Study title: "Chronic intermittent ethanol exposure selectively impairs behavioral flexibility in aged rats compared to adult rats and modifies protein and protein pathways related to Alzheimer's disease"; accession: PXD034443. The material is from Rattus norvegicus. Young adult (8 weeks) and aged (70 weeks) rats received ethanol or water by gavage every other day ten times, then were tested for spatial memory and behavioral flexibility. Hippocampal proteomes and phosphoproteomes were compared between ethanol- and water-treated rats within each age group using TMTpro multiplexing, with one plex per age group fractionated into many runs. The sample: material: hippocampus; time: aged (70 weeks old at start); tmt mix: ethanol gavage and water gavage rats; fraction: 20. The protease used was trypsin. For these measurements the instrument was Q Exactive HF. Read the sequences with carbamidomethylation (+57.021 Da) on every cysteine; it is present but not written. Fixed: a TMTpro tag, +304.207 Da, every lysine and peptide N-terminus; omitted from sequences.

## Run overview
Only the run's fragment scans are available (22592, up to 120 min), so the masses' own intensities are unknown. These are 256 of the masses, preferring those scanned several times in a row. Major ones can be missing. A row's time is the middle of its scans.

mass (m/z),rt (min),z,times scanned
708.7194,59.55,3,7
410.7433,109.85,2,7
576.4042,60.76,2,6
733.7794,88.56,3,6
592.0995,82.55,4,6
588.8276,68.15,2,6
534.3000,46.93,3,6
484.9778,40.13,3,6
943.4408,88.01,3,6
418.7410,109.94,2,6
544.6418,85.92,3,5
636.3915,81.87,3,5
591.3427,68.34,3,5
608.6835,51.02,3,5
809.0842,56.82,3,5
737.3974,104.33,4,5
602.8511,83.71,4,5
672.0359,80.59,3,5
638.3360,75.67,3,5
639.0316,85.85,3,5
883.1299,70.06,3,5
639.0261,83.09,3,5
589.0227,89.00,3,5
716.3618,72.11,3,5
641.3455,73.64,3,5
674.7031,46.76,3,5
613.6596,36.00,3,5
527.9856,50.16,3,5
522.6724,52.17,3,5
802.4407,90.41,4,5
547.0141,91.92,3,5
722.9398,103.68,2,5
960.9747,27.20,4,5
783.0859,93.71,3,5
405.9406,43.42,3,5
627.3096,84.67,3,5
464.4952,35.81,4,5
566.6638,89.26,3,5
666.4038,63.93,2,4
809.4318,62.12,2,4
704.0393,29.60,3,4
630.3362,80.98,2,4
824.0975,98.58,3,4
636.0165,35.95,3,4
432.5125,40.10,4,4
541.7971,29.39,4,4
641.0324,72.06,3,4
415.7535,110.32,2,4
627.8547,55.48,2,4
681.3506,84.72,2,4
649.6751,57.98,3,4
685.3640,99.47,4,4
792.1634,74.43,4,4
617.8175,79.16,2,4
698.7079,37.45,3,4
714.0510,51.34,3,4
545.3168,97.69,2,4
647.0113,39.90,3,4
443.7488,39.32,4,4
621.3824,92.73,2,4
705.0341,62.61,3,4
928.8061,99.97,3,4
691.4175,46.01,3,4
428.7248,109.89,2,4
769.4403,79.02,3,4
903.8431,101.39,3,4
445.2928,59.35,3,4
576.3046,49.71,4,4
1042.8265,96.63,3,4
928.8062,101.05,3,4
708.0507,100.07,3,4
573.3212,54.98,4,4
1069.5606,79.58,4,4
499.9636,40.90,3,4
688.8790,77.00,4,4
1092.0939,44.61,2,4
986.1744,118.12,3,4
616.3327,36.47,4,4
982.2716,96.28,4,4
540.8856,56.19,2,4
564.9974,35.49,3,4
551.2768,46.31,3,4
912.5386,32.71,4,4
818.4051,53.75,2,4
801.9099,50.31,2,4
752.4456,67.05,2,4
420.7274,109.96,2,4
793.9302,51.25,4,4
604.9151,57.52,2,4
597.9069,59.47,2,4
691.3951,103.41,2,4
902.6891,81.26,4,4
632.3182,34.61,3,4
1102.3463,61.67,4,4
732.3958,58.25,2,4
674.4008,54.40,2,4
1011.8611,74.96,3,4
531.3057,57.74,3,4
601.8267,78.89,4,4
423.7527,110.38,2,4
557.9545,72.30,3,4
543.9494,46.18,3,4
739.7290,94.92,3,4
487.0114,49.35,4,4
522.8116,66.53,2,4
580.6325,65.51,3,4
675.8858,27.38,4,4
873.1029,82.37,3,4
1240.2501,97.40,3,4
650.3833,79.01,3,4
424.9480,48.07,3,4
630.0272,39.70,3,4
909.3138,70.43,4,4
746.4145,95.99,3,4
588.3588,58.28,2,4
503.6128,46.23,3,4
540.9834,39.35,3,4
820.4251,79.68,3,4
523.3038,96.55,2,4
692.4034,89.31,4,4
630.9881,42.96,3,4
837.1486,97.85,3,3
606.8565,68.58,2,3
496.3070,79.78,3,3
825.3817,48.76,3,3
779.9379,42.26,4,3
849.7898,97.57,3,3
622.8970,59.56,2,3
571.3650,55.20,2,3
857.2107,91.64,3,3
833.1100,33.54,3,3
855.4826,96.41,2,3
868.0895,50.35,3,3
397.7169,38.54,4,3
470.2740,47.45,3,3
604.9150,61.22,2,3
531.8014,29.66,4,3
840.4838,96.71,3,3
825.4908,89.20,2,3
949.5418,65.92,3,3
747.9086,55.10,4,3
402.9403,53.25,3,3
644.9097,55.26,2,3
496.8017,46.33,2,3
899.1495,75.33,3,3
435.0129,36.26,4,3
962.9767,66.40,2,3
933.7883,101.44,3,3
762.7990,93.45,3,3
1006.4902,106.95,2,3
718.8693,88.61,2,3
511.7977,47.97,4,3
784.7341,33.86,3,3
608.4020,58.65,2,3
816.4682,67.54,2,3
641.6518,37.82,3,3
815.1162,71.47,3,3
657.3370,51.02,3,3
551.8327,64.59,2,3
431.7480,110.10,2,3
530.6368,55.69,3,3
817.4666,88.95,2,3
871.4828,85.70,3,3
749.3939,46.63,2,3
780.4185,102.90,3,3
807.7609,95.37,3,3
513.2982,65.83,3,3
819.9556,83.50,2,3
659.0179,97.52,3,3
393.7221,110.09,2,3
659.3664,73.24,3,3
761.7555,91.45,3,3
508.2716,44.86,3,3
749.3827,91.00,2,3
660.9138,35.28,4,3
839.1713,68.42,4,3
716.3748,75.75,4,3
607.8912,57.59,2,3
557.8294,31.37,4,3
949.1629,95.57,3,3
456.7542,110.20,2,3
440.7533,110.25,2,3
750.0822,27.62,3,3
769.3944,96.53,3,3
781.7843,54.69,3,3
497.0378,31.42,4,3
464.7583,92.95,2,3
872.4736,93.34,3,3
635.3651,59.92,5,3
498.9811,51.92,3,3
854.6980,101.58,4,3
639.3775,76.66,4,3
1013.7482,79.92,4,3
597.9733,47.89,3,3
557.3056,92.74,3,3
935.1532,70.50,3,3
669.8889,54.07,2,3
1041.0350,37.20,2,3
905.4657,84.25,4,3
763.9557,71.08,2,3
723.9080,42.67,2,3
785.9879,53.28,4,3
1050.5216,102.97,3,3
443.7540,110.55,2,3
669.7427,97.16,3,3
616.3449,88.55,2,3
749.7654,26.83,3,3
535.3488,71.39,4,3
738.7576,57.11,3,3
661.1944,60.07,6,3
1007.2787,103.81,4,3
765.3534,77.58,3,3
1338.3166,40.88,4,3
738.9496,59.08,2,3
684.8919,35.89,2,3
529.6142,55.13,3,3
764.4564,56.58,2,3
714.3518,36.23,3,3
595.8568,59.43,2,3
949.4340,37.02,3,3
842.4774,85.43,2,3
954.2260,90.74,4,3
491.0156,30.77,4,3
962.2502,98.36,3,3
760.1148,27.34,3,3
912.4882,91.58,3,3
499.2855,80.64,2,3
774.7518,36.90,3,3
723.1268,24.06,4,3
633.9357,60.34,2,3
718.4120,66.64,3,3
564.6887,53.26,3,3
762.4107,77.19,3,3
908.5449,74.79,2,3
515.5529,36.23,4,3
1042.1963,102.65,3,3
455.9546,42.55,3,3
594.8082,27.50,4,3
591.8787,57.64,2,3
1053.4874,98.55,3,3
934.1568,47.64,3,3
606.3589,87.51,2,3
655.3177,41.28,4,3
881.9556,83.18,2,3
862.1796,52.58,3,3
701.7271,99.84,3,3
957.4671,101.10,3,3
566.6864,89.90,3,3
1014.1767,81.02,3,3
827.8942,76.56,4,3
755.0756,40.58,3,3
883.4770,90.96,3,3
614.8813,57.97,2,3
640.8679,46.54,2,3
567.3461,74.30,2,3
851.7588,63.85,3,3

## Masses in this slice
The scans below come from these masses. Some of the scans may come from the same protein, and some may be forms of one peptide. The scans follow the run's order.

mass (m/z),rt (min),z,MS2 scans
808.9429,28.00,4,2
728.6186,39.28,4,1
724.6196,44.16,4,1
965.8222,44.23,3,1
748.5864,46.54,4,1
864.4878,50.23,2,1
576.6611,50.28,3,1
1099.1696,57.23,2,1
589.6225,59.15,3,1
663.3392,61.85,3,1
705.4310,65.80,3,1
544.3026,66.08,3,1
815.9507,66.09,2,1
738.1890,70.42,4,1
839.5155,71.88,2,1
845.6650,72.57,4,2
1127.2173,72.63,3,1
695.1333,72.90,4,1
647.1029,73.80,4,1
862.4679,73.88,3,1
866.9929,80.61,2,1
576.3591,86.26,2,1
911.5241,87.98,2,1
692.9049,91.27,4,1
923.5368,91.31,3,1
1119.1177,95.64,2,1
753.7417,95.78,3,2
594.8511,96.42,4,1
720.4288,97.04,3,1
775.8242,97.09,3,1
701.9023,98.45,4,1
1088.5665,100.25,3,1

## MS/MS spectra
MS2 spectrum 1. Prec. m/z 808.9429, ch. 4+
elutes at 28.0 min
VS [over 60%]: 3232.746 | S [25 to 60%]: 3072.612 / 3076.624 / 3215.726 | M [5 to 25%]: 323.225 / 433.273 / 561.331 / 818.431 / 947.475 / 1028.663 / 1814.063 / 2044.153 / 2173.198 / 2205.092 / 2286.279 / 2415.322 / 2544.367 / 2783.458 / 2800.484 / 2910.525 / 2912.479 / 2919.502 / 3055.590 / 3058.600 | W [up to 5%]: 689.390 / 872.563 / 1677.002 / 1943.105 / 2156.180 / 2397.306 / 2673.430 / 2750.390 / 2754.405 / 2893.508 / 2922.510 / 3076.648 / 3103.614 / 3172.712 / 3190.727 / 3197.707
Assigned peaks: none
Candidate: not identified

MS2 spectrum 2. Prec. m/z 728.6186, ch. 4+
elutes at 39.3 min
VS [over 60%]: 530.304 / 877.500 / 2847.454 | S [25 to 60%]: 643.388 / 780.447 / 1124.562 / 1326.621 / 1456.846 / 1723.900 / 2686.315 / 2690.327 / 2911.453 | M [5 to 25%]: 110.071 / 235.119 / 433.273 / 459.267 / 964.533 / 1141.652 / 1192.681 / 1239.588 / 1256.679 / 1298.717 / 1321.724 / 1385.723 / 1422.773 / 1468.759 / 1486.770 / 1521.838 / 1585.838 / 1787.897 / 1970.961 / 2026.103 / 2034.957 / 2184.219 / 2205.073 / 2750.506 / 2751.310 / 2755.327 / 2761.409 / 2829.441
Assigned peaks:
459.267 y4
530.304 y5 +A
643.388 y6 +I
780.447 y7 +H
877.500 y8 +P
964.533 y9 +S
1124.562 y10 +C
1239.588 y11 +D
1326.621 y12 +S
433.273 b1 +Q
1141.652 b4 +M[Oxidation]EK
1256.679 b5 +D
1385.723 b6 +E
1486.770 b7 +T
1585.838 b8 +V
1787.897 b10 +SD
2034.957 b12 +CS
1192.681 b5-CH4SO
1321.724 b6-CH4SO
1422.773 b7-CH4SO
1468.759 b7-H2O
1521.838 b8-CH4SO
1723.900 b10-CH4SO
1970.961 b12-CH4SO
2205.073 b14-CH4SO
2911.453 p
235.119 PH internal
110.071 immonium H
Candidate: QM[Oxidation]EKDETVSDCSPHIANIGR (99%)

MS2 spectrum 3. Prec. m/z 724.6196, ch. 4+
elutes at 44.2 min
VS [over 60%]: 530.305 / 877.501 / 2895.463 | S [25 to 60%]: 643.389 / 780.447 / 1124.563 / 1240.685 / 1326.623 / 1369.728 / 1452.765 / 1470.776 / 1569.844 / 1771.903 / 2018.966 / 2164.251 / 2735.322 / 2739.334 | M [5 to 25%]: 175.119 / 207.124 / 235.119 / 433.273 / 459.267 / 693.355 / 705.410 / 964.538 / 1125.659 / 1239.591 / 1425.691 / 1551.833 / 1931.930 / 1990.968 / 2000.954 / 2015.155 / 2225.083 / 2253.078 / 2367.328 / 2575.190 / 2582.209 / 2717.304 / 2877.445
Relative to scan 2, the neutral mass is about 16.00 Da lighter. Shared peaks include scan 2's y5, y6, y7, y8, y9, y10, y11 and y12. Shifted by that mass: that scan's b4 to 1125.659, b5 to 1240.685, b6 to 1369.728, b7 to 1470.776, b8 to 1569.844.
Assigned peaks:
175.119 y1 +R
459.267 y4 +NIG
530.305 y5 +A
643.389 y6 +I
780.447 y7 +H
877.501 y8 +P
964.538 y9 +S
1124.563 y10 +C
1239.591 y11 +D
1326.623 y12 +S
1425.691 y13 +V
433.273 b1 +Q
693.355 b3 +ME
1125.659 b4 +K
1240.685 b5 +D
1369.728 b6 +E
1470.776 b7 +T
1569.844 b8 +V
1771.903 b10 +SD
1931.930 b11 +C
2018.966 b12 +S
2253.078 b14 +PH
1452.765 b7-H2O
1551.833 b8-H2O
2000.954 b12-H2O
1990.968 a12
2225.083 a14
2895.463 p
207.124 PH-CO internal
235.119 PH internal
Candidate: QMEKDETVSDCSPHIANIGR (99%)

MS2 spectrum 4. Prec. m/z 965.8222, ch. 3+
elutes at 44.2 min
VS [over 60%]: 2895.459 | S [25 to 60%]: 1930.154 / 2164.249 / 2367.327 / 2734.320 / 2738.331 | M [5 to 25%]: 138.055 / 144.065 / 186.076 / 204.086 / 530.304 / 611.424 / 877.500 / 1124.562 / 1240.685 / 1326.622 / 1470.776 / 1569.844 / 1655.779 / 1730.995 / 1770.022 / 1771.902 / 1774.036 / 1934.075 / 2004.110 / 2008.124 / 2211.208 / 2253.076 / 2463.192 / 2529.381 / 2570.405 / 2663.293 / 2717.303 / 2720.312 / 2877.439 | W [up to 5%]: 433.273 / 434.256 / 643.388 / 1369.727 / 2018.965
The same neutral mass as scan 3, in a different charge state and at about the same time. The peaks in common include scan 3's b10, b12, b14, y5, y6, y8, y10 and y12.
Assigned peaks:
530.304 y5
643.388 y6 +I
877.500 y8 +PH
1124.562 y10 +CS
1326.622 y12 +SD
1655.779 y15 +ETV
2463.192 y19
433.273 b1 +Q
1240.685 b5
1369.727 b6 +E
1470.776 b7 +T
1569.844 b8 +V
1771.902 b10 +SD
2018.965 b12 +CS
2253.076 b14 +PH
2895.459 p
Candidate: QMEKDETVSDCSPHIANIGR (90%)

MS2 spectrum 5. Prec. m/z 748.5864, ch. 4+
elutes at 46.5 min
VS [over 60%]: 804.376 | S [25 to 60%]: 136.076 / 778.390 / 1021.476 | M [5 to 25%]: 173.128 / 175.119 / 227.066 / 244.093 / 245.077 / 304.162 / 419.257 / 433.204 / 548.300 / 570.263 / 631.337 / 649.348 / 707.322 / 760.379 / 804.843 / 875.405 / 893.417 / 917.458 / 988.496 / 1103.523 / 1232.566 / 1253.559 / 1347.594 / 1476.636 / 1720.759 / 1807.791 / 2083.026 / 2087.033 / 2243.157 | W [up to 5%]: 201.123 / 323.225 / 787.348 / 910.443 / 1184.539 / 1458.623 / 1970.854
Assigned peaks:
175.119 y1 +R
304.162 y2 +E
433.204 y3 +E
570.263 y4 +H
707.322 y5 +H
804.376 y6 +P
917.458 y7 +L
988.496 y8 +A
1103.523 y9 +D
1232.566 y10 +E
1347.594 y11 +D
1476.636 y12 +E
1720.759 y14 +LM
1807.791 y15 +S
1970.854 y16 +Y
419.257 b1 +N
548.300 b2 +E
649.348 b3 +T
778.390 b4 +E
893.417 b5 +D
1021.476 b6 +Q
1184.539 b7 +Y
787.348 y6-NH3
1458.623 y12-H2O
631.337 b3-H2O
760.379 b4-H2O
875.405 b5-H2O
1253.559 b8-H2O
173.128 SL-CO internal
201.123 SL internal
227.066 ED-H2O internal
244.093 DQ internal
245.077 ED internal
136.076 immonium Y
Candidate: NETEDQYSLMEDEDALPHHEER (99%)

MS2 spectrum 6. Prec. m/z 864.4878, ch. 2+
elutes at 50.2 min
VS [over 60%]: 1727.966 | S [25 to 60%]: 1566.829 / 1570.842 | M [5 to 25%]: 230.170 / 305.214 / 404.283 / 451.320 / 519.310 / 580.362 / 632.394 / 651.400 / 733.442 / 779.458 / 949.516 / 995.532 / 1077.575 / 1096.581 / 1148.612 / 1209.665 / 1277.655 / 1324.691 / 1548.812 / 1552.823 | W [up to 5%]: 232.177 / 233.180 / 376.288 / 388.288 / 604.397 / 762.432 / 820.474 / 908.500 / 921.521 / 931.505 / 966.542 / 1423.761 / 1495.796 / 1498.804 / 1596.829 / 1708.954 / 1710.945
Assigned peaks:
451.320 y1 +K
580.362 y2 +E
651.400 y3 +A
779.458 y4 +Q
908.500 y5 +E
995.532 y6 +S
1096.581 y7 +T
1209.665 y8 +L
1324.691 y9 +D
404.283 b1 +V
519.310 b2 +D
632.394 b3 +L
733.442 b4 +T
820.474 b5 +S
949.516 b6 +E
1077.575 b7 +Q
1148.612 b8 +A
1277.655 b9 +E
762.432 y4-NH3
931.505 b6-H2O
376.288 a1
604.397 a3
921.521 a6
1727.966 p
305.214 cleaved tag
Candidate: VDLTSEQAEK (99%)

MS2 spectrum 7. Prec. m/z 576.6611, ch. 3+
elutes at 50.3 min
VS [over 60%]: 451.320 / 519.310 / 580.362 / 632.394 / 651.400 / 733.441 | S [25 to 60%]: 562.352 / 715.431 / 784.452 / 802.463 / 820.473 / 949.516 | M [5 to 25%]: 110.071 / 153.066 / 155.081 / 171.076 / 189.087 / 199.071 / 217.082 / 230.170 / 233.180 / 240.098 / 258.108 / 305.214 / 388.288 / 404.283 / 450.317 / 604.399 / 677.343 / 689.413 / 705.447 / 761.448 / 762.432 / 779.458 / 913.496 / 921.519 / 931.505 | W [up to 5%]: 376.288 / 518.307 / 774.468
The same neutral mass as scan 6, at another charge and at about the same time. The peaks in common include scan 6's b3, b4, b5, b6, y1, y2, y3 and y4.
Assigned peaks:
451.320 y1 +K
580.362 y2 +E
651.400 y3 +A
779.458 y4 +Q
404.283 b1 +V
519.310 b2 +D
632.394 b3 +L
733.441 b4 +T
820.473 b5 +S
949.516 b6 +E
562.352 y2-H2O
761.448 y4-H2O
762.432 y4-NH3
715.431 b4-H2O
802.463 b5-H2O
931.505 b6-H2O
376.288 a1
604.399 a3
705.447 a4
921.519 a6
171.076 TS-H2O internal
189.087 TS internal
199.071 SE-H2O internal
217.082 SE internal
240.098 EQ-H2O internal
258.108 EQ internal
305.214 cleaved tag
Candidate: VDLTSEQAEK (99%)

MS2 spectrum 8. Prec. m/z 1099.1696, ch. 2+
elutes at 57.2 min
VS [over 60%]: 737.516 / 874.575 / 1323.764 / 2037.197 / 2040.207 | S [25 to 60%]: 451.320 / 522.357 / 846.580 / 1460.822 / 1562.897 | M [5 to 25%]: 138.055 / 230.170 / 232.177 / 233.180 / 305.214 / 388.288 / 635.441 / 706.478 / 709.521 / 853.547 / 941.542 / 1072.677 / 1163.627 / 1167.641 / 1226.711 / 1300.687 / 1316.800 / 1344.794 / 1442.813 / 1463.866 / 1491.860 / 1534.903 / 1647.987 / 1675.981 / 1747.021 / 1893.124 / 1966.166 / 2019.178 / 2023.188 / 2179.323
Assigned peaks:
451.320 y1 +K
522.357 y2 +A
635.441 y3 +L
706.478 y4 +A
853.547 y5 +F
1226.711 y8 +EPF
1323.764 y9 +P
1460.822 y10 +H
737.516 b1 +K
874.575 b2 +H
1344.794 b6
1491.860 b7 +F
1562.897 b8 +A
1675.981 b9 +L
1747.021 b10 +A
1442.813 y10-H2O
709.521 a1
846.580 a2
1316.800 a6
1463.866 a7
1534.903 a8
1647.987 a9
305.214 cleaved tag
Candidate: KHPEPFFALAK (99%)

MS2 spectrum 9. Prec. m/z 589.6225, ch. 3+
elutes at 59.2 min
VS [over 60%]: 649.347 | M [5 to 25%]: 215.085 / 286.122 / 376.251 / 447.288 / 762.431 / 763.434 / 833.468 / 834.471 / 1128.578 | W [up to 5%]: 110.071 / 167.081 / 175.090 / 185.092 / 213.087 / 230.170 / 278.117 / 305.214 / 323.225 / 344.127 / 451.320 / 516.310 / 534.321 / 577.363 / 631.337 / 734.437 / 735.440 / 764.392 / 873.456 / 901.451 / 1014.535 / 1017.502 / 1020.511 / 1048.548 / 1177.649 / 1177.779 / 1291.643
Assigned peaks:
278.117 y2 +CV
764.392 b4
901.451 b5 +H
1014.535 b6 +I
1128.578 b7 +N
1291.643 b8 +Y
873.456 a5
110.071 immonium H
305.214 cleaved tag
Candidate: CIEGHINYPTCV (90%)

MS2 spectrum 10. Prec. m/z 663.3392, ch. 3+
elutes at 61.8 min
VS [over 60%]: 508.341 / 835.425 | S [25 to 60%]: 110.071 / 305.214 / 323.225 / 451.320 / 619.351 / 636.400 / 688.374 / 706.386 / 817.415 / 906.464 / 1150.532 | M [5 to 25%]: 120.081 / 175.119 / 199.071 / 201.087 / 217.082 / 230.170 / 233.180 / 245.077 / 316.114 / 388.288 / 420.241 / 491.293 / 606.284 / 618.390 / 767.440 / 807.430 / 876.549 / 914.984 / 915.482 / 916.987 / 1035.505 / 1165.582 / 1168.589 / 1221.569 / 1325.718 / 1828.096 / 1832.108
Assigned peaks:
451.320 y1 +K
508.341 y2 +G
636.400 y3 +Q
767.440 y4 +M
491.293 b1 +W
619.351 b2 +Q
706.386 b3 +S
835.425 b4 +E
906.464 b5 +A
1035.505 b6 +E
1150.532 b7 +D
1221.569 b8 +A
618.390 y3-H2O
688.374 b3-H2O
817.415 b4-H2O
807.430 a4
199.071 SE-H2O internal
201.087 EA internal
217.082 SE internal
245.077 ED internal
316.114 AED internal
305.214 cleaved tag
Candidate: WQSEAEDAMQGK (99%)

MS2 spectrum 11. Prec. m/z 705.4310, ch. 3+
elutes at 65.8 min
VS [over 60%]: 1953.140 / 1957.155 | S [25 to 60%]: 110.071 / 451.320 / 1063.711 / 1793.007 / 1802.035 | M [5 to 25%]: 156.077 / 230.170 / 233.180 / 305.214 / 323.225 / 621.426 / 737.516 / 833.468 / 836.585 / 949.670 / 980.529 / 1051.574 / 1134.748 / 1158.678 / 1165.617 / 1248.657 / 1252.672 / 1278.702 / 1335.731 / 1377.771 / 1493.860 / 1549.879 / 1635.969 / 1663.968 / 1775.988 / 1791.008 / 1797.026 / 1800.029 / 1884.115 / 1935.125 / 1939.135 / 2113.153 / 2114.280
Assigned peaks:
451.320 y1 +K
621.426 y3 +GL
833.468 y5 +D[Dehydrated]D
980.529 y6 +F
1051.574 y7 +A
1165.617 y8 +N
1278.702 y9 +I
1377.771 y10 +V
737.516 b1 +K
836.585 b2 +V
949.670 b3 +I
1063.711 b4 +N
1134.748 b5 +A
1493.860 b8 +FD[Dehydrated]D
1663.968 b10 +GL
1635.969 a10
2114.280 p
305.214 cleaved tag
Candidate: KVINAFD[Dehydrated]DGLK (45%) or KVINAFDD[Dehydrated]GLK (45%)
The fragments leave the site open.

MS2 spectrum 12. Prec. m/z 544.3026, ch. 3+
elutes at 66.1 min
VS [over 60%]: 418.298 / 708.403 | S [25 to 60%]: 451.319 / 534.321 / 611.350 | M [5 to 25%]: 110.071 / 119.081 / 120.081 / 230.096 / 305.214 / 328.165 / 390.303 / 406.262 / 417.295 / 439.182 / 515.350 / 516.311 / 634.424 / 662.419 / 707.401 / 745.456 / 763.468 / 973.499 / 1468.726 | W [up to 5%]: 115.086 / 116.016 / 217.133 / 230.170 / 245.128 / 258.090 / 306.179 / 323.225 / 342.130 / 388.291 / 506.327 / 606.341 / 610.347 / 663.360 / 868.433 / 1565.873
Assigned peaks:
451.319 y1 +K
611.350 y2 +C
306.179 y2++
708.403 y3 +P
868.433 y4 +C
418.298 b1 +I
515.350 b2 +P
662.419 b3 +F
763.468 b4 +T
745.456 b4-H2O
390.303 a1
634.424 a3
217.133 PF-CO internal
230.096 CP-CO internal
245.128 PF internal
258.090 CP internal
120.081 immonium F
305.214 cleaved tag
Candidate: IPFTCPCK (99%)

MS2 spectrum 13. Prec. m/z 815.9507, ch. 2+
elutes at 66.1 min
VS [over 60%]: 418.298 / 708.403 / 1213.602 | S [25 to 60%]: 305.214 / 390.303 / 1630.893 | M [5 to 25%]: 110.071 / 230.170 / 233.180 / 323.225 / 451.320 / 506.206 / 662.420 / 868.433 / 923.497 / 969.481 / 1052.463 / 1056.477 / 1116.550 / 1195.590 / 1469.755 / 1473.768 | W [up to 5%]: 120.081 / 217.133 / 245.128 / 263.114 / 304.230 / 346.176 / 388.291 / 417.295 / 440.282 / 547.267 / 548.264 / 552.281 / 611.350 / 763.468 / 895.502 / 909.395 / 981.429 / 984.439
Same neutral mass as scan 12, at another charge and at about the same time. Recurring here: that scan's b1, b3, b4, y1, y2, y3 and y4.
Assigned peaks:
451.320 y1 +K
611.350 y2 +C
708.403 y3 +P
868.433 y4 +C
969.481 y5 +T
1116.550 y6 +F
1213.602 y7 +P
418.298 b1 +I
662.420 b3 +PF
763.468 b4 +T
923.497 b5 +C
1195.590 y7-H2O
390.303 a1
895.502 a5
1630.893 p
217.133 PF-CO internal
245.128 PF internal
346.176 PFT internal
506.206 PFTC internal
120.081 immonium F
305.214 cleaved tag
Candidate: IPFTCPCK (99%)

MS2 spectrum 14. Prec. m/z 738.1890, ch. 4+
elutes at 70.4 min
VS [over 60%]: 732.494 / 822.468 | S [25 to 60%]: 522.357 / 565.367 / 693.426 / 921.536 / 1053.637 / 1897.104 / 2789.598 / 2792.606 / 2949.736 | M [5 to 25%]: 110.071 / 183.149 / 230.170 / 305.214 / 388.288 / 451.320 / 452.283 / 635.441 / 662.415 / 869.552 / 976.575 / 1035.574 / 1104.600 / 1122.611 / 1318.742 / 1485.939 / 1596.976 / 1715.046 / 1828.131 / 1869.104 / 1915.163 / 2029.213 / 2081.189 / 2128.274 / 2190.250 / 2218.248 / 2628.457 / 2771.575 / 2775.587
Assigned peaks:
451.320 y1 +K
522.357 y2 +A
635.441 y3 +L
732.494 y4 +P
869.552 y5 +H
1053.637 y7 +PS
1485.939 y8 +K
1715.046 y10 +TQ
1828.131 y11 +L
1915.163 y12 +S
2029.213 y13 +N
2128.274 y14 +V
452.283 b1 +F
565.367 b2 +L
693.426 b3 +Q
822.468 b4 +E
921.536 b5 +V
1035.574 b6 +N
1122.611 b7 +S
1897.104 b11
2081.189 b13 +PS
2218.248 b14 +H
1596.976 y9-NH3
1104.600 b7-H2O
1318.742 b9-H2O
1869.104 a11
2190.250 a14
2949.736 p
662.415 TQK internal
110.071 immonium H
305.214 cleaved tag
Candidate: FLQEVNSLTQKPSHPLAK (99%)

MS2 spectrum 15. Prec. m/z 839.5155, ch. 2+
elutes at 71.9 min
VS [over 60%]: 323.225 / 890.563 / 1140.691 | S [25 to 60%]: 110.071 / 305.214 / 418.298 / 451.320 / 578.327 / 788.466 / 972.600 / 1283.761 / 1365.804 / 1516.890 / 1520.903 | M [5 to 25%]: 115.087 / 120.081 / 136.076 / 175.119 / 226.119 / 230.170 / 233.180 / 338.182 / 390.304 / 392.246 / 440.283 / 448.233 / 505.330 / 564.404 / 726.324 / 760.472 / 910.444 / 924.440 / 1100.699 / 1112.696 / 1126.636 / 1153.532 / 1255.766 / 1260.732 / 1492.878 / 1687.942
Assigned peaks:
451.320 y1 +K
564.404 y2 +L
890.563 y6
1100.699 y8 +PL
1260.732 y9 +C
418.298 b1 +I
578.327 b2 +C
788.466 b4 +PL
390.304 a1
760.472 a4
305.214 cleaved tag
Candidate: ICPLPGTALK (99%)

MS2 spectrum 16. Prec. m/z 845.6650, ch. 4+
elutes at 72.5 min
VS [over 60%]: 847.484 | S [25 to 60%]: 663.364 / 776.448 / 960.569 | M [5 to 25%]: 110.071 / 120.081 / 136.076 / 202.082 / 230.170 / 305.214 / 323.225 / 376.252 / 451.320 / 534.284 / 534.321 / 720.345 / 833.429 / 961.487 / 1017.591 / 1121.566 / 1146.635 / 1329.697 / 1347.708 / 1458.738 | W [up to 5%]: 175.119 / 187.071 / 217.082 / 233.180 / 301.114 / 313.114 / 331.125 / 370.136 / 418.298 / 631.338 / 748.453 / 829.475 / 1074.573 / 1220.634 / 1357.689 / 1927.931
Assigned peaks:
175.119 y1 +R
720.345 y6
833.429 y7 +I
961.487 y8 +Q
1074.573 y9 +L
1121.566 b8
1220.634 b9 +V
1357.689 b10 +H
1458.738 b11 +T
1329.697 a10
110.071 immonium H
305.214 cleaved tag
Candidate: DLSLSEGDVHTLGCGTAQCLQITCQVGR (90%)

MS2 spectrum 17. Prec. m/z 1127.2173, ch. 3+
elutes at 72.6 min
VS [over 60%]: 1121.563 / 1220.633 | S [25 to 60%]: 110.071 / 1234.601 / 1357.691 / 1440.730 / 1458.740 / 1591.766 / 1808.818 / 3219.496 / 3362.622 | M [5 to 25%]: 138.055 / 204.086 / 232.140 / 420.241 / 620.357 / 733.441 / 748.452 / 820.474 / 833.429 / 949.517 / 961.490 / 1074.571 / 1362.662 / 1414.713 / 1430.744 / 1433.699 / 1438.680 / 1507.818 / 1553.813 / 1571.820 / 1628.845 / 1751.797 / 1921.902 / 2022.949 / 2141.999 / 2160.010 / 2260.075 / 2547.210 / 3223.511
The same neutral mass as scan 16, at another charge and at about the same time. Shared peaks include that scan's b8, b9, b10, b11, y7, y8 and y9.
Assigned peaks:
232.140 y2 +GR
833.429 y7
961.490 y8 +Q
1074.571 y9 +L
1234.601 y10 +C
1362.662 y11 +Q
1433.699 y12 +A
1591.766 y14 +GT
1751.797 y15 +C
1808.818 y16 +G
1921.902 y17 +L
2022.949 y18 +T
2160.010 y19 +H
420.241 b1 +D
620.357 b3 +LS
733.441 b4 +L
820.474 b5 +S
949.517 b6 +E
1121.563 b8 +GD
1220.633 b9 +V
1357.691 b10 +H
1458.740 b11 +T
1571.820 b12 +L
1628.845 b13 +G
2547.210 b21
2141.999 y19-H2O
1440.730 b11-H2O
1553.813 b12-H2O
1430.744 a11
110.071 immonium H
Candidate: DLSLSEGDVHTLGCGTAQCLQITCQVGR (99%)

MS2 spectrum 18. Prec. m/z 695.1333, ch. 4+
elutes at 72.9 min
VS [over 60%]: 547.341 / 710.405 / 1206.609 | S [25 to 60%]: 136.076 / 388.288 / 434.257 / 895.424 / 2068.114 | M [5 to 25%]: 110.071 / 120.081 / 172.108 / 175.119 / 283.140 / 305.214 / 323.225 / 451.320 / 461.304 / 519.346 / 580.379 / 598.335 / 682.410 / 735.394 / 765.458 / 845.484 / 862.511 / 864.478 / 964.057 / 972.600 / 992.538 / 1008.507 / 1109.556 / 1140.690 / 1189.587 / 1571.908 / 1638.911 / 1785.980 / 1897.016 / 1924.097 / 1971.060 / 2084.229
Assigned peaks:
175.119 y1 +R
598.335 y4 +YFI
735.394 y5 +H
895.424 y6 +C
1008.507 y7 +I
1109.556 y8 +T
1206.609 y9 +P
1638.911 y10 +K
1785.980 y11 +F
1971.060 y13 +GQ
2068.114 y14 +P
434.257 b1 +E
547.341 b2 +L
710.405 b3 +Y
864.478 b5 +PG
992.538 b6 +Q
1571.908 b8 +FK
1189.587 y9-NH3
1897.016 y12-NH3
519.346 a2
682.410 a3
283.140 PGQ internal
580.379 FK internal
765.458 GQFK internal
862.511 PGQFK internal
110.071 immonium H
120.081 immonium F
136.076 immonium Y
305.214 cleaved tag
Candidate: ELYPGQFKPTICHYFIR (99%)

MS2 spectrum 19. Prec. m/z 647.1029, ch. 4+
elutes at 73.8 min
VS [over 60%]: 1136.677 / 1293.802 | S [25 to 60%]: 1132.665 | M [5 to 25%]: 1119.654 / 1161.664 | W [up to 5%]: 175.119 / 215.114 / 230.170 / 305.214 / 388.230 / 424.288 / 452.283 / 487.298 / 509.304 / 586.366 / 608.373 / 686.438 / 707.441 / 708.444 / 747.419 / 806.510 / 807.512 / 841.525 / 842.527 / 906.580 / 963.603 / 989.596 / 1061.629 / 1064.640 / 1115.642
Assigned peaks:
1115.642 y7
747.419 b4
305.214 cleaved tag
Candidate: VDIDVPNVDAQGPELHMK (60%) or EITRTTLHQTGRDLGQMPAR (5%) or none of these (35%)
The evidence is split between these peptides.
Likely co-fragmented peptide: FGVVVVGVGR [z=2] - y1 175.119, y4 388.230, y5 487.298, b2 509.304, y6 586.366, b3 608.373, b4 707.441, b5 806.510, y9 841.525

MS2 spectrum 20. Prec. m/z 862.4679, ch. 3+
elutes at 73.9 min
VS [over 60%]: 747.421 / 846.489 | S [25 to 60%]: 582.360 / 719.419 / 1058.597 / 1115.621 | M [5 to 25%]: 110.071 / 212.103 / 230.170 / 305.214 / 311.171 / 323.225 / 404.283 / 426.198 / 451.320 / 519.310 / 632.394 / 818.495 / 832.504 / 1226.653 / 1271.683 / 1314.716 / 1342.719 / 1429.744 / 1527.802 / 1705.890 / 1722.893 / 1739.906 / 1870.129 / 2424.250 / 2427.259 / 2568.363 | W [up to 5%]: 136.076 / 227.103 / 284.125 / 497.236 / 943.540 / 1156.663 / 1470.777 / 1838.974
Assigned peaks:
451.320 y1 +K
582.360 y2 +M
719.419 y3 +H
832.504 y4 +L
1058.597 y6 +PE
1115.621 y7 +G
1314.716 y9 +AQ
1429.744 y10 +D
1739.906 y13 +PNV
1838.974 y14 +V
404.283 b1 +V
519.310 b2 +D
632.394 b3 +I
747.421 b4 +D
846.489 b5 +V
943.540 b6 +P
1156.663 b8 +NV
1271.683 b9 +D
1342.719 b10 +A
1470.777 b11 +Q
1527.802 b12 +G
1226.653 y8-NH3
1722.893 y13-NH3
818.495 a5
212.103 PN internal
227.103 PE internal
284.125 GPE internal
311.171 VPN internal
426.198 DVPN internal
497.236 PNVDA internal
110.071 immonium H
305.214 cleaved tag
Candidate: VDIDVPNVDAQGPELHMK (99%)

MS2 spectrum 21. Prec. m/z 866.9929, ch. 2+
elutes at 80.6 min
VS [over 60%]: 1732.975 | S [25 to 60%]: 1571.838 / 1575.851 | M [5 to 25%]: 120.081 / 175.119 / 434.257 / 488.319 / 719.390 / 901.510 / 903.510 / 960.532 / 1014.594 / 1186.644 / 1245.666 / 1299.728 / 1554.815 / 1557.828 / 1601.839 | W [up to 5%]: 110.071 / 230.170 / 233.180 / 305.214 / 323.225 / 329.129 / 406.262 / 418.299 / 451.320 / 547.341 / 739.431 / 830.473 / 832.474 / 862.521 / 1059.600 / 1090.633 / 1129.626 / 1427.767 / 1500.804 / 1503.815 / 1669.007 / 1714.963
Assigned peaks:
175.119 y1 +R
488.319 y4 +VTI
830.473 y8
901.510 y9 +A
1014.594 y10 +I
1129.626 y11 +D
1186.644 y12 +G
1299.728 y13 +I
434.257 b1 +E
547.341 b2 +I
719.390 b4 +GD
832.474 b5 +I
903.510 b6 +A
960.532 b7 +G
1059.600 b8 +V
1245.666 b10 +AD
1427.767 b12-H2O
406.262 a1
1732.975 p
305.214 cleaved tag
Candidate: EIGDIAGVADVTIR (99%)

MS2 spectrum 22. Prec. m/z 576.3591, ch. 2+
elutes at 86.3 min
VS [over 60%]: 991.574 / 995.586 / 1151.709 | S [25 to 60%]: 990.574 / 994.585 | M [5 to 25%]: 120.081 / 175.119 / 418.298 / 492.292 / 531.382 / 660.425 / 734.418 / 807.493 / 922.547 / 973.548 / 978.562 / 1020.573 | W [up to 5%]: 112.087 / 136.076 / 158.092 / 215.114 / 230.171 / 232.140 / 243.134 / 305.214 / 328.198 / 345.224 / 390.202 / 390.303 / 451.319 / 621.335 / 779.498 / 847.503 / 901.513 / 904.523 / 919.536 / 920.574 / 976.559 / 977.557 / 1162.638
Assigned peaks:
175.119 y1 +R
232.140 y2 +G
345.224 y3 +L
492.292 y4 +F
621.335 y5 +E
734.418 y6 +L
418.298 b1 +I
531.382 b2 +L
660.425 b3 +E
807.493 b4 +F
920.574 b5 +L
158.092 y1-NH3
215.114 y2-NH3
328.198 y3-NH3
390.303 a1
779.498 a4
1151.709 p
390.202 LEF internal
112.087 immonium R-NH3
120.081 immonium F
305.214 cleaved tag
Candidate: ILEFLGR (50%) or LLEFIGR (50%)
Leucine and isoleucine cannot be told apart here.

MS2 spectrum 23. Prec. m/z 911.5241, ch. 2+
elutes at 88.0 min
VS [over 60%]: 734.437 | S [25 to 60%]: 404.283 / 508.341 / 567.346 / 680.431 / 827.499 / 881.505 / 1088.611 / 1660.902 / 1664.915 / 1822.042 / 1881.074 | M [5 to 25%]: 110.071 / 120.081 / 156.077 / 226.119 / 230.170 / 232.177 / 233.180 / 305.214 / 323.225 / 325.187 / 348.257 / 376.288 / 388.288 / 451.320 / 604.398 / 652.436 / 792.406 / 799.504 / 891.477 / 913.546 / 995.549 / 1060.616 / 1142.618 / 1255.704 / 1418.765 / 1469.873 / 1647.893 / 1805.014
Assigned peaks:
451.320 y1 +K
508.341 y2 +G
734.437 y4 +PE
881.505 y5 +F
995.549 y6 +N
1142.618 y7 +F
1255.704 y8 +L
1418.765 y9 +Y
404.283 b1 +V
567.346 b2 +Y
680.431 b3 +L
827.499 b4 +F
1088.611 b6 +NF
376.288 a1
652.436 a3
799.504 a4
1060.616 a6
1822.042 p
120.081 immonium F
305.214 cleaved tag
Candidate: VYLFNFPEGK (99%)

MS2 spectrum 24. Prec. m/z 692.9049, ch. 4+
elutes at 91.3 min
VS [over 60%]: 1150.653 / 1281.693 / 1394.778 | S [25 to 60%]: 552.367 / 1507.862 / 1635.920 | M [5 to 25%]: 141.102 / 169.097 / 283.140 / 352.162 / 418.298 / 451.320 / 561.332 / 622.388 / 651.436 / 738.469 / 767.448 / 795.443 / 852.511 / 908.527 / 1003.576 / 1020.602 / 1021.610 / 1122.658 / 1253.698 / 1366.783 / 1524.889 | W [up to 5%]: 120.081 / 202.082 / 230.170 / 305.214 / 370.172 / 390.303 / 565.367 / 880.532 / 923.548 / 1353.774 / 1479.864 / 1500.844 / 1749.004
Assigned peaks:
451.320 y1 +K
552.367 y2 +T
651.436 y3 +V
738.469 y4 +S
852.511 y5 +N
923.548 y6 +A
1020.602 y7 +P
561.332 b2 +QQ
795.443 b4 +PH
908.527 b5 +L
1021.610 b6 +L
1150.653 b7 +E
1281.693 b8 +M
1394.778 b9 +L
1507.862 b10 +I
1635.920 b11 +Q
1749.004 b12 +L
1003.576 y7-NH3
767.448 a4
880.532 a5
1122.658 a7
1253.698 a8
1366.783 a9
1479.864 a10
141.102 PA-CO internal
169.097 PA internal
202.082 NS internal
283.140 PAN internal
370.172 PANS internal
305.214 cleaved tag
Candidate: QQPHLLEMLIQLPANSVTK (99%)

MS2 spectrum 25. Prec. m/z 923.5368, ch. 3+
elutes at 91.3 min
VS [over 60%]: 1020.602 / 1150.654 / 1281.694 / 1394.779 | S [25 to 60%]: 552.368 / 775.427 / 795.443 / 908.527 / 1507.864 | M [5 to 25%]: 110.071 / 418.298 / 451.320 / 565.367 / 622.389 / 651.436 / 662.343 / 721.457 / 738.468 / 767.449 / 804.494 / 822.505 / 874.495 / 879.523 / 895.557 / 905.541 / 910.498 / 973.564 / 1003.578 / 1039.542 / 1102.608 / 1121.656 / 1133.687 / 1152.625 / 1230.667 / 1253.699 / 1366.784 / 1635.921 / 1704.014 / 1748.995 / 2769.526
The same neutral mass as scan 24, at another charge and at about the same time. The peaks in common include that scan's b10, b11, b12, y1, y2, y3, y4 and y7.
Assigned peaks:
451.320 y1 +K
552.368 y2 +T
651.436 y3 +V
738.468 y4 +S
1020.602 y7 +PAN
1133.687 y8 +L
874.495 y13++
795.443 b4
908.527 b5 +L
1150.654 b7 +LE
1281.694 b8 +M
1394.779 b9 +L
1507.864 b10 +I
1635.921 b11 +Q
1748.995 b12 +L
905.541 y6-H2O
1003.578 y7-NH3
767.449 a4
1253.699 a8
1366.784 a9
110.071 immonium H
Candidate: QQPHLLEMLIQLPANSVTK (99%)

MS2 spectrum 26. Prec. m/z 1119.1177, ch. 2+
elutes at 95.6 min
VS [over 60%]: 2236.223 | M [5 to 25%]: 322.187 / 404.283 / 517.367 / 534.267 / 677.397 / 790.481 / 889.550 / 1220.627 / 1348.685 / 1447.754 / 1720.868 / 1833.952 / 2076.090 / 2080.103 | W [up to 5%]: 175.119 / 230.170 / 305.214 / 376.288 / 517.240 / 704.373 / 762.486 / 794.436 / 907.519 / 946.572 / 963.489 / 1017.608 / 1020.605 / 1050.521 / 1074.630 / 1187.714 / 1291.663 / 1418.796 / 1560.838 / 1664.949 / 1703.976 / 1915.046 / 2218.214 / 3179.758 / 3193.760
Assigned peaks:
175.119 y1 +R
322.187 y2 +F
534.267 y4 +PD
704.373 y6 +GI
963.489 y9 +TSA
1050.521 y10 +S
1220.627 y12 +GI
1291.663 y13 +A
1348.685 y14 +G
1447.754 y15 +V
1560.838 y16 +L
1720.868 y17 +C
1833.952 y18 +I
404.283 b1 +V
517.367 b2 +I
677.397 b3 +C
790.481 b4 +L
889.550 b5 +V
946.572 b6 +G
1017.608 b7 +A
1074.630 b8 +G
1187.714 b9 +I
1703.976 b15
517.240 y4-NH3
376.288 a1
762.486 a4
305.214 cleaved tag
Candidate: VICLVGAGISTSAGIPDFR (99%)

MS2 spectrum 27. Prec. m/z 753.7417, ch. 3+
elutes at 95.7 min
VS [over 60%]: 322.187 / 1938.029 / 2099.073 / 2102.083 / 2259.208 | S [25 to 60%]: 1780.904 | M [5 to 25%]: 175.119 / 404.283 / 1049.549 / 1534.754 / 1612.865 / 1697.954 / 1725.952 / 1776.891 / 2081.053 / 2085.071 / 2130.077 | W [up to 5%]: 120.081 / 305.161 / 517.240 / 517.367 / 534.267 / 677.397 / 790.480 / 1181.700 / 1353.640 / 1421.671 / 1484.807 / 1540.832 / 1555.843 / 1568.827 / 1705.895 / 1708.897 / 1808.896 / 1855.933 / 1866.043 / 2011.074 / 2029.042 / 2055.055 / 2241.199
Assigned peaks: none
Candidate: unassigned

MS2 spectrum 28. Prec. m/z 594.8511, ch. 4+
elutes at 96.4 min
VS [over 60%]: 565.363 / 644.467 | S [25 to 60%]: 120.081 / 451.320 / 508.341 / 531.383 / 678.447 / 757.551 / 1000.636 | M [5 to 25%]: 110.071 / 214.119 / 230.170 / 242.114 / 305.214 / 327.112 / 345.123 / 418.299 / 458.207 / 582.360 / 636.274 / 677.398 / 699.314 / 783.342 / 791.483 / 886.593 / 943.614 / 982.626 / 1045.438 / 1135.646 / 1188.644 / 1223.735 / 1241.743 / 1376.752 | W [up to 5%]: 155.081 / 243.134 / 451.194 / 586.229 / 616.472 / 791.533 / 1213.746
Assigned peaks:
451.320 y1 +K
508.341 y2 +G
565.363 y3 +G
678.447 y4 +L
791.533 y5 +L
1135.646 y8 +PSC
1376.752 y11 +PGS
418.299 b1 +L
531.383 b2 +L
644.467 b3 +L
757.551 b4 +L
886.593 b5 +E
943.614 b6 +G
1000.636 b7 +G
1241.743 b10 +PGS
982.626 b7-H2O
1223.735 b10-H2O
616.472 a3
1213.746 a10
155.081 GP internal
242.114 PGS internal
243.134 LE internal
327.112 PSC-H2O internal
345.123 PSC internal
458.207 PSCL internal
586.229 PGSPSC internal
305.214 cleaved tag
Candidate: LLLLEGGPGSPSCLLGGK (99%)

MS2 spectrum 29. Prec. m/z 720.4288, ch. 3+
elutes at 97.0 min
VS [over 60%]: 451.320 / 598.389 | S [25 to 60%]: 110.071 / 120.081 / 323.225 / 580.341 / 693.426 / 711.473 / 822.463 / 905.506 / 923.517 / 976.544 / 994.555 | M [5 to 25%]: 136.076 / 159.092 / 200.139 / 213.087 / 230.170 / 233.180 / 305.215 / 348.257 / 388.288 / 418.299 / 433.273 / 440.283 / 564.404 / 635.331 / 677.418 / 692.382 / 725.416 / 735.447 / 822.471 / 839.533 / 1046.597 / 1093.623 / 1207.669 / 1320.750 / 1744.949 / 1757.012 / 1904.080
Assigned peaks:
451.320 y1 +K
598.389 y2 +F
711.473 y3 +L
839.533 y4 +Q
433.273 b1 +Q
580.341 b2 +F
693.426 b3 +L
822.471 b4 +E
923.517 b5 +T
994.555 b6 +A
1093.623 b7 +V
1207.669 b8 +N
1320.750 b9 +L
725.416 y10-NH3++
905.506 b5-H2O
976.544 b6-H2O
120.081 immonium F
305.215 cleaved tag
Candidate: QFLETAVNLQLFK (99%)

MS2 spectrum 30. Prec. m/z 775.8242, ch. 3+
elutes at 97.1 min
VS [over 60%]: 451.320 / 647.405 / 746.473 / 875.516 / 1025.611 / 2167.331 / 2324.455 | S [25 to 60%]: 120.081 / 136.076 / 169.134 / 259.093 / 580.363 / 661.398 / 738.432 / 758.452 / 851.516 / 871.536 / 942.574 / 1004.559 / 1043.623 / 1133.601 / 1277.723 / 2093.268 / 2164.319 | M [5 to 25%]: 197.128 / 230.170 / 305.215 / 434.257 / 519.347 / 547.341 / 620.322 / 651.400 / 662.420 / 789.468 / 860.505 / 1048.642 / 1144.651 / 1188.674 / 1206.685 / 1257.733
Assigned peaks:
451.320 y1 +K
434.257 b1 +E
547.341 b2 +L
789.468 b4 +IE
860.505 b5 +A
519.347 a2
305.215 cleaved tag
Candidate: ELIEALQEVLKK (90%)

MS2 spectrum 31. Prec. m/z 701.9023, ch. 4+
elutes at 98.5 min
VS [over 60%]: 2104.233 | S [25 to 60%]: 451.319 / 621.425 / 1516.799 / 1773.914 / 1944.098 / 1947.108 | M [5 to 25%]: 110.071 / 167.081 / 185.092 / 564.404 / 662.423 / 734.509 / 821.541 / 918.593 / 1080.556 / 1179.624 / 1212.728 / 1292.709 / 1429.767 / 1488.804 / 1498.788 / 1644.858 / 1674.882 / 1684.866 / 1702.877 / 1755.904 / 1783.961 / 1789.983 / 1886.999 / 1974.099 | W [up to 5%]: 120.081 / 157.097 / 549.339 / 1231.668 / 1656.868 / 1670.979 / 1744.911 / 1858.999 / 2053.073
Assigned peaks:
451.319 y1 +K
564.404 y2 +L
621.425 y3 +G
734.509 y4 +L
821.541 y5 +S
918.593 y6 +P
549.339 b2 +ML
662.423 b3 +I
1080.556 b7
1179.624 b8 +V
1292.709 b9 +L
1429.767 b10 +H
1516.799 b11 +S
1702.877 b12 +W
1773.914 b13 +A
1886.999 b14 +I
1498.788 b11-H2O
1684.866 b12-H2O
1755.904 b13-H2O
2053.073 b16-H2O
1488.804 a11
1674.882 a12
1858.999 a14
157.097 PS-CO internal
167.081 PS-H2O internal
185.092 PS internal
110.071 immonium H
Candidate: MLISSEDVLHSWAIPSLGLK (99%)

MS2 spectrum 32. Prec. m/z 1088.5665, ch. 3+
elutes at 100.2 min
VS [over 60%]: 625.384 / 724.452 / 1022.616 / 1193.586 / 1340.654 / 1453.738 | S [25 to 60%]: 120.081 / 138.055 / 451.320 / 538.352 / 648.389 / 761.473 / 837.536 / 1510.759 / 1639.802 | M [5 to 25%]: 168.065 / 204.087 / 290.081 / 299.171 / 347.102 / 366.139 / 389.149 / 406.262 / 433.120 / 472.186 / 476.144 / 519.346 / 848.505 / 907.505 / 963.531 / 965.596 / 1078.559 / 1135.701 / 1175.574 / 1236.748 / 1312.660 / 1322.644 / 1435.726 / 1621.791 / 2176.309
Assigned peaks:
451.320 y1 +K
538.352 y2 +S
625.384 y3 +S
724.452 y4 +V
837.536 y5 +I
965.596 y6 +Q
1022.616 y7 +G
1135.701 y8 +L
1236.748 y9 +T
406.262 b1 +T
519.346 b2 +I
648.389 b3 +E
761.473 b4 +L
848.505 b5 +S
963.531 b6 +D
1078.559 b7 +D
1193.586 b8 +D
1340.654 b9 +F
1453.738 b10 +L
1510.759 b11 +G
1639.802 b12 +E
1175.574 b8-H2O
1322.644 b9-H2O
1435.726 b10-H2O
1621.791 b12-H2O
1312.660 a9
290.081 EC internal
299.171 LGQ internal
347.102 GEC internal
389.149 CEV internal
433.120 SDDD internal
476.144 GECE internal
120.081 immonium F
Candidate: TIELSDDDFLGECEVTLGQIVSSK (99%)

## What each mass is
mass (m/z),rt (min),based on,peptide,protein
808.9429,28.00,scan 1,unknown,-
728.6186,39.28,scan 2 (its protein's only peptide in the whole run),QM[Oxidation]EKDETVSDCSPHIANIGR,Capzb (rests on one peptide)
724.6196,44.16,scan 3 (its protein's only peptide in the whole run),QMEKDETVSDCSPHIANIGR,Capzb (rests on one peptide)
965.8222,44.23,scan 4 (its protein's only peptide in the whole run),QMEKDETVSDCSPHIANIGR,Capzb (rests on one peptide)
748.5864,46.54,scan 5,NETEDQYSLMEDEDALPHHEER,Pik3r2
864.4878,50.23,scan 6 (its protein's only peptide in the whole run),VDLTSEQAEK,Fam98b (rests on one peptide)
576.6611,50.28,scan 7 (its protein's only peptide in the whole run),VDLTSEQAEK,Fam98b (rests on one peptide)
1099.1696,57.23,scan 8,KHPEPFFALAK,Sirt2
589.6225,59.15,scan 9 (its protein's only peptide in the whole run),CIEGHINYPTCV,Cfh (rests on one peptide)
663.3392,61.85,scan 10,WQSEAEDAMQGK,Hectd4
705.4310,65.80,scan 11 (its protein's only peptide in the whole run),KVINAFD[Dehydrated]DGLK (site uncertain),Hbb-b1 (rests on one peptide)
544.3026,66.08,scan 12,IPFTCPCK,Hectd4
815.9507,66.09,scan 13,IPFTCPCK,Hectd4
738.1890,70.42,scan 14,FLQEVNSLTQKPSHPLAK,Hectd4
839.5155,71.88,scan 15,ICPLPGTALK,Itgav
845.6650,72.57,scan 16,DLSLSEGDVHTLGCGTAQCLQITCQVGR,Itgav
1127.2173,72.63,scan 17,DLSLSEGDVHTLGCGTAQCLQITCQVGR,Itgav
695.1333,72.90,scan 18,ELYPGQFKPTICHYFIR,Sirt2
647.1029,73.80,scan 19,VDIDVPNVDAQGPELHMK (uncertain),"Ahnak, if the peptide is right"
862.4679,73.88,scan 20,VDIDVPNVDAQGPELHMK,Ahnak
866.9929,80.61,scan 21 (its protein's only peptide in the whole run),EIGDIAGVADVTIR,Gtf2b (rests on one peptide)
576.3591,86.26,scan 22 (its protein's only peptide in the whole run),ILEFLGR (I or L uncertain),Sult1a1 (rests on one peptide)
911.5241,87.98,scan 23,VYLFNFPEGK,Sema7a
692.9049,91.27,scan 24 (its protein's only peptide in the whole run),QQPHLLEMLIQLPANSVTK,Pigt (rests on one peptide)
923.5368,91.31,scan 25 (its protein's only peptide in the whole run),QQPHLLEMLIQLPANSVTK,Pigt (rests on one peptide)
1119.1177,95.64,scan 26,VICLVGAGISTSAGIPDFR,Sirt2
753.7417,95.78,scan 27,unknown,-
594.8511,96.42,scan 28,LLLLEGGPGSPSCLLGGK,Hectd4
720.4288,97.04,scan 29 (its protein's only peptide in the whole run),QFLETAVNLQLFK,Dennd1b (rests on one peptide)
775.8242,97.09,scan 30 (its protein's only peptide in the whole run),ELIEALQEVLKK,Cartpt (rests on one peptide)
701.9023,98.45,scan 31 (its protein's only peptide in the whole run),MLISSEDVLHSWAIPSLGLK,Mt-co2 (rests on one peptide)
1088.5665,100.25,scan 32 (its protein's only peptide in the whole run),TIELSDDDFLGECEVTLGQIVSSK,Cpne3 (rests on one peptide)

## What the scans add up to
- Scans 8, 18 and 26: 3 peptides of NAD-dependent protein deacetylase sirtuin-2 (Sirt2, Q5RJQ4). These scans cover residues 42-60 and 89-116 of its 350 residues.
- Scans 10, 12, 13, 14 and 28: 4 peptides of HECT domain E3 ubiquitin protein ligase 4 (Hectd4, A0A8I5ZZM0). These scans cover residues 347-364, 1474-1485, 1533-1550 and 4431-4438 of its 4506 residues.
- Scans 15, 16 and 17: 2 peptides of Integrin subunit alpha V (Itgav, F1LZX9). These scans cover residues 490-499 and 886-913 of its 1043 residues.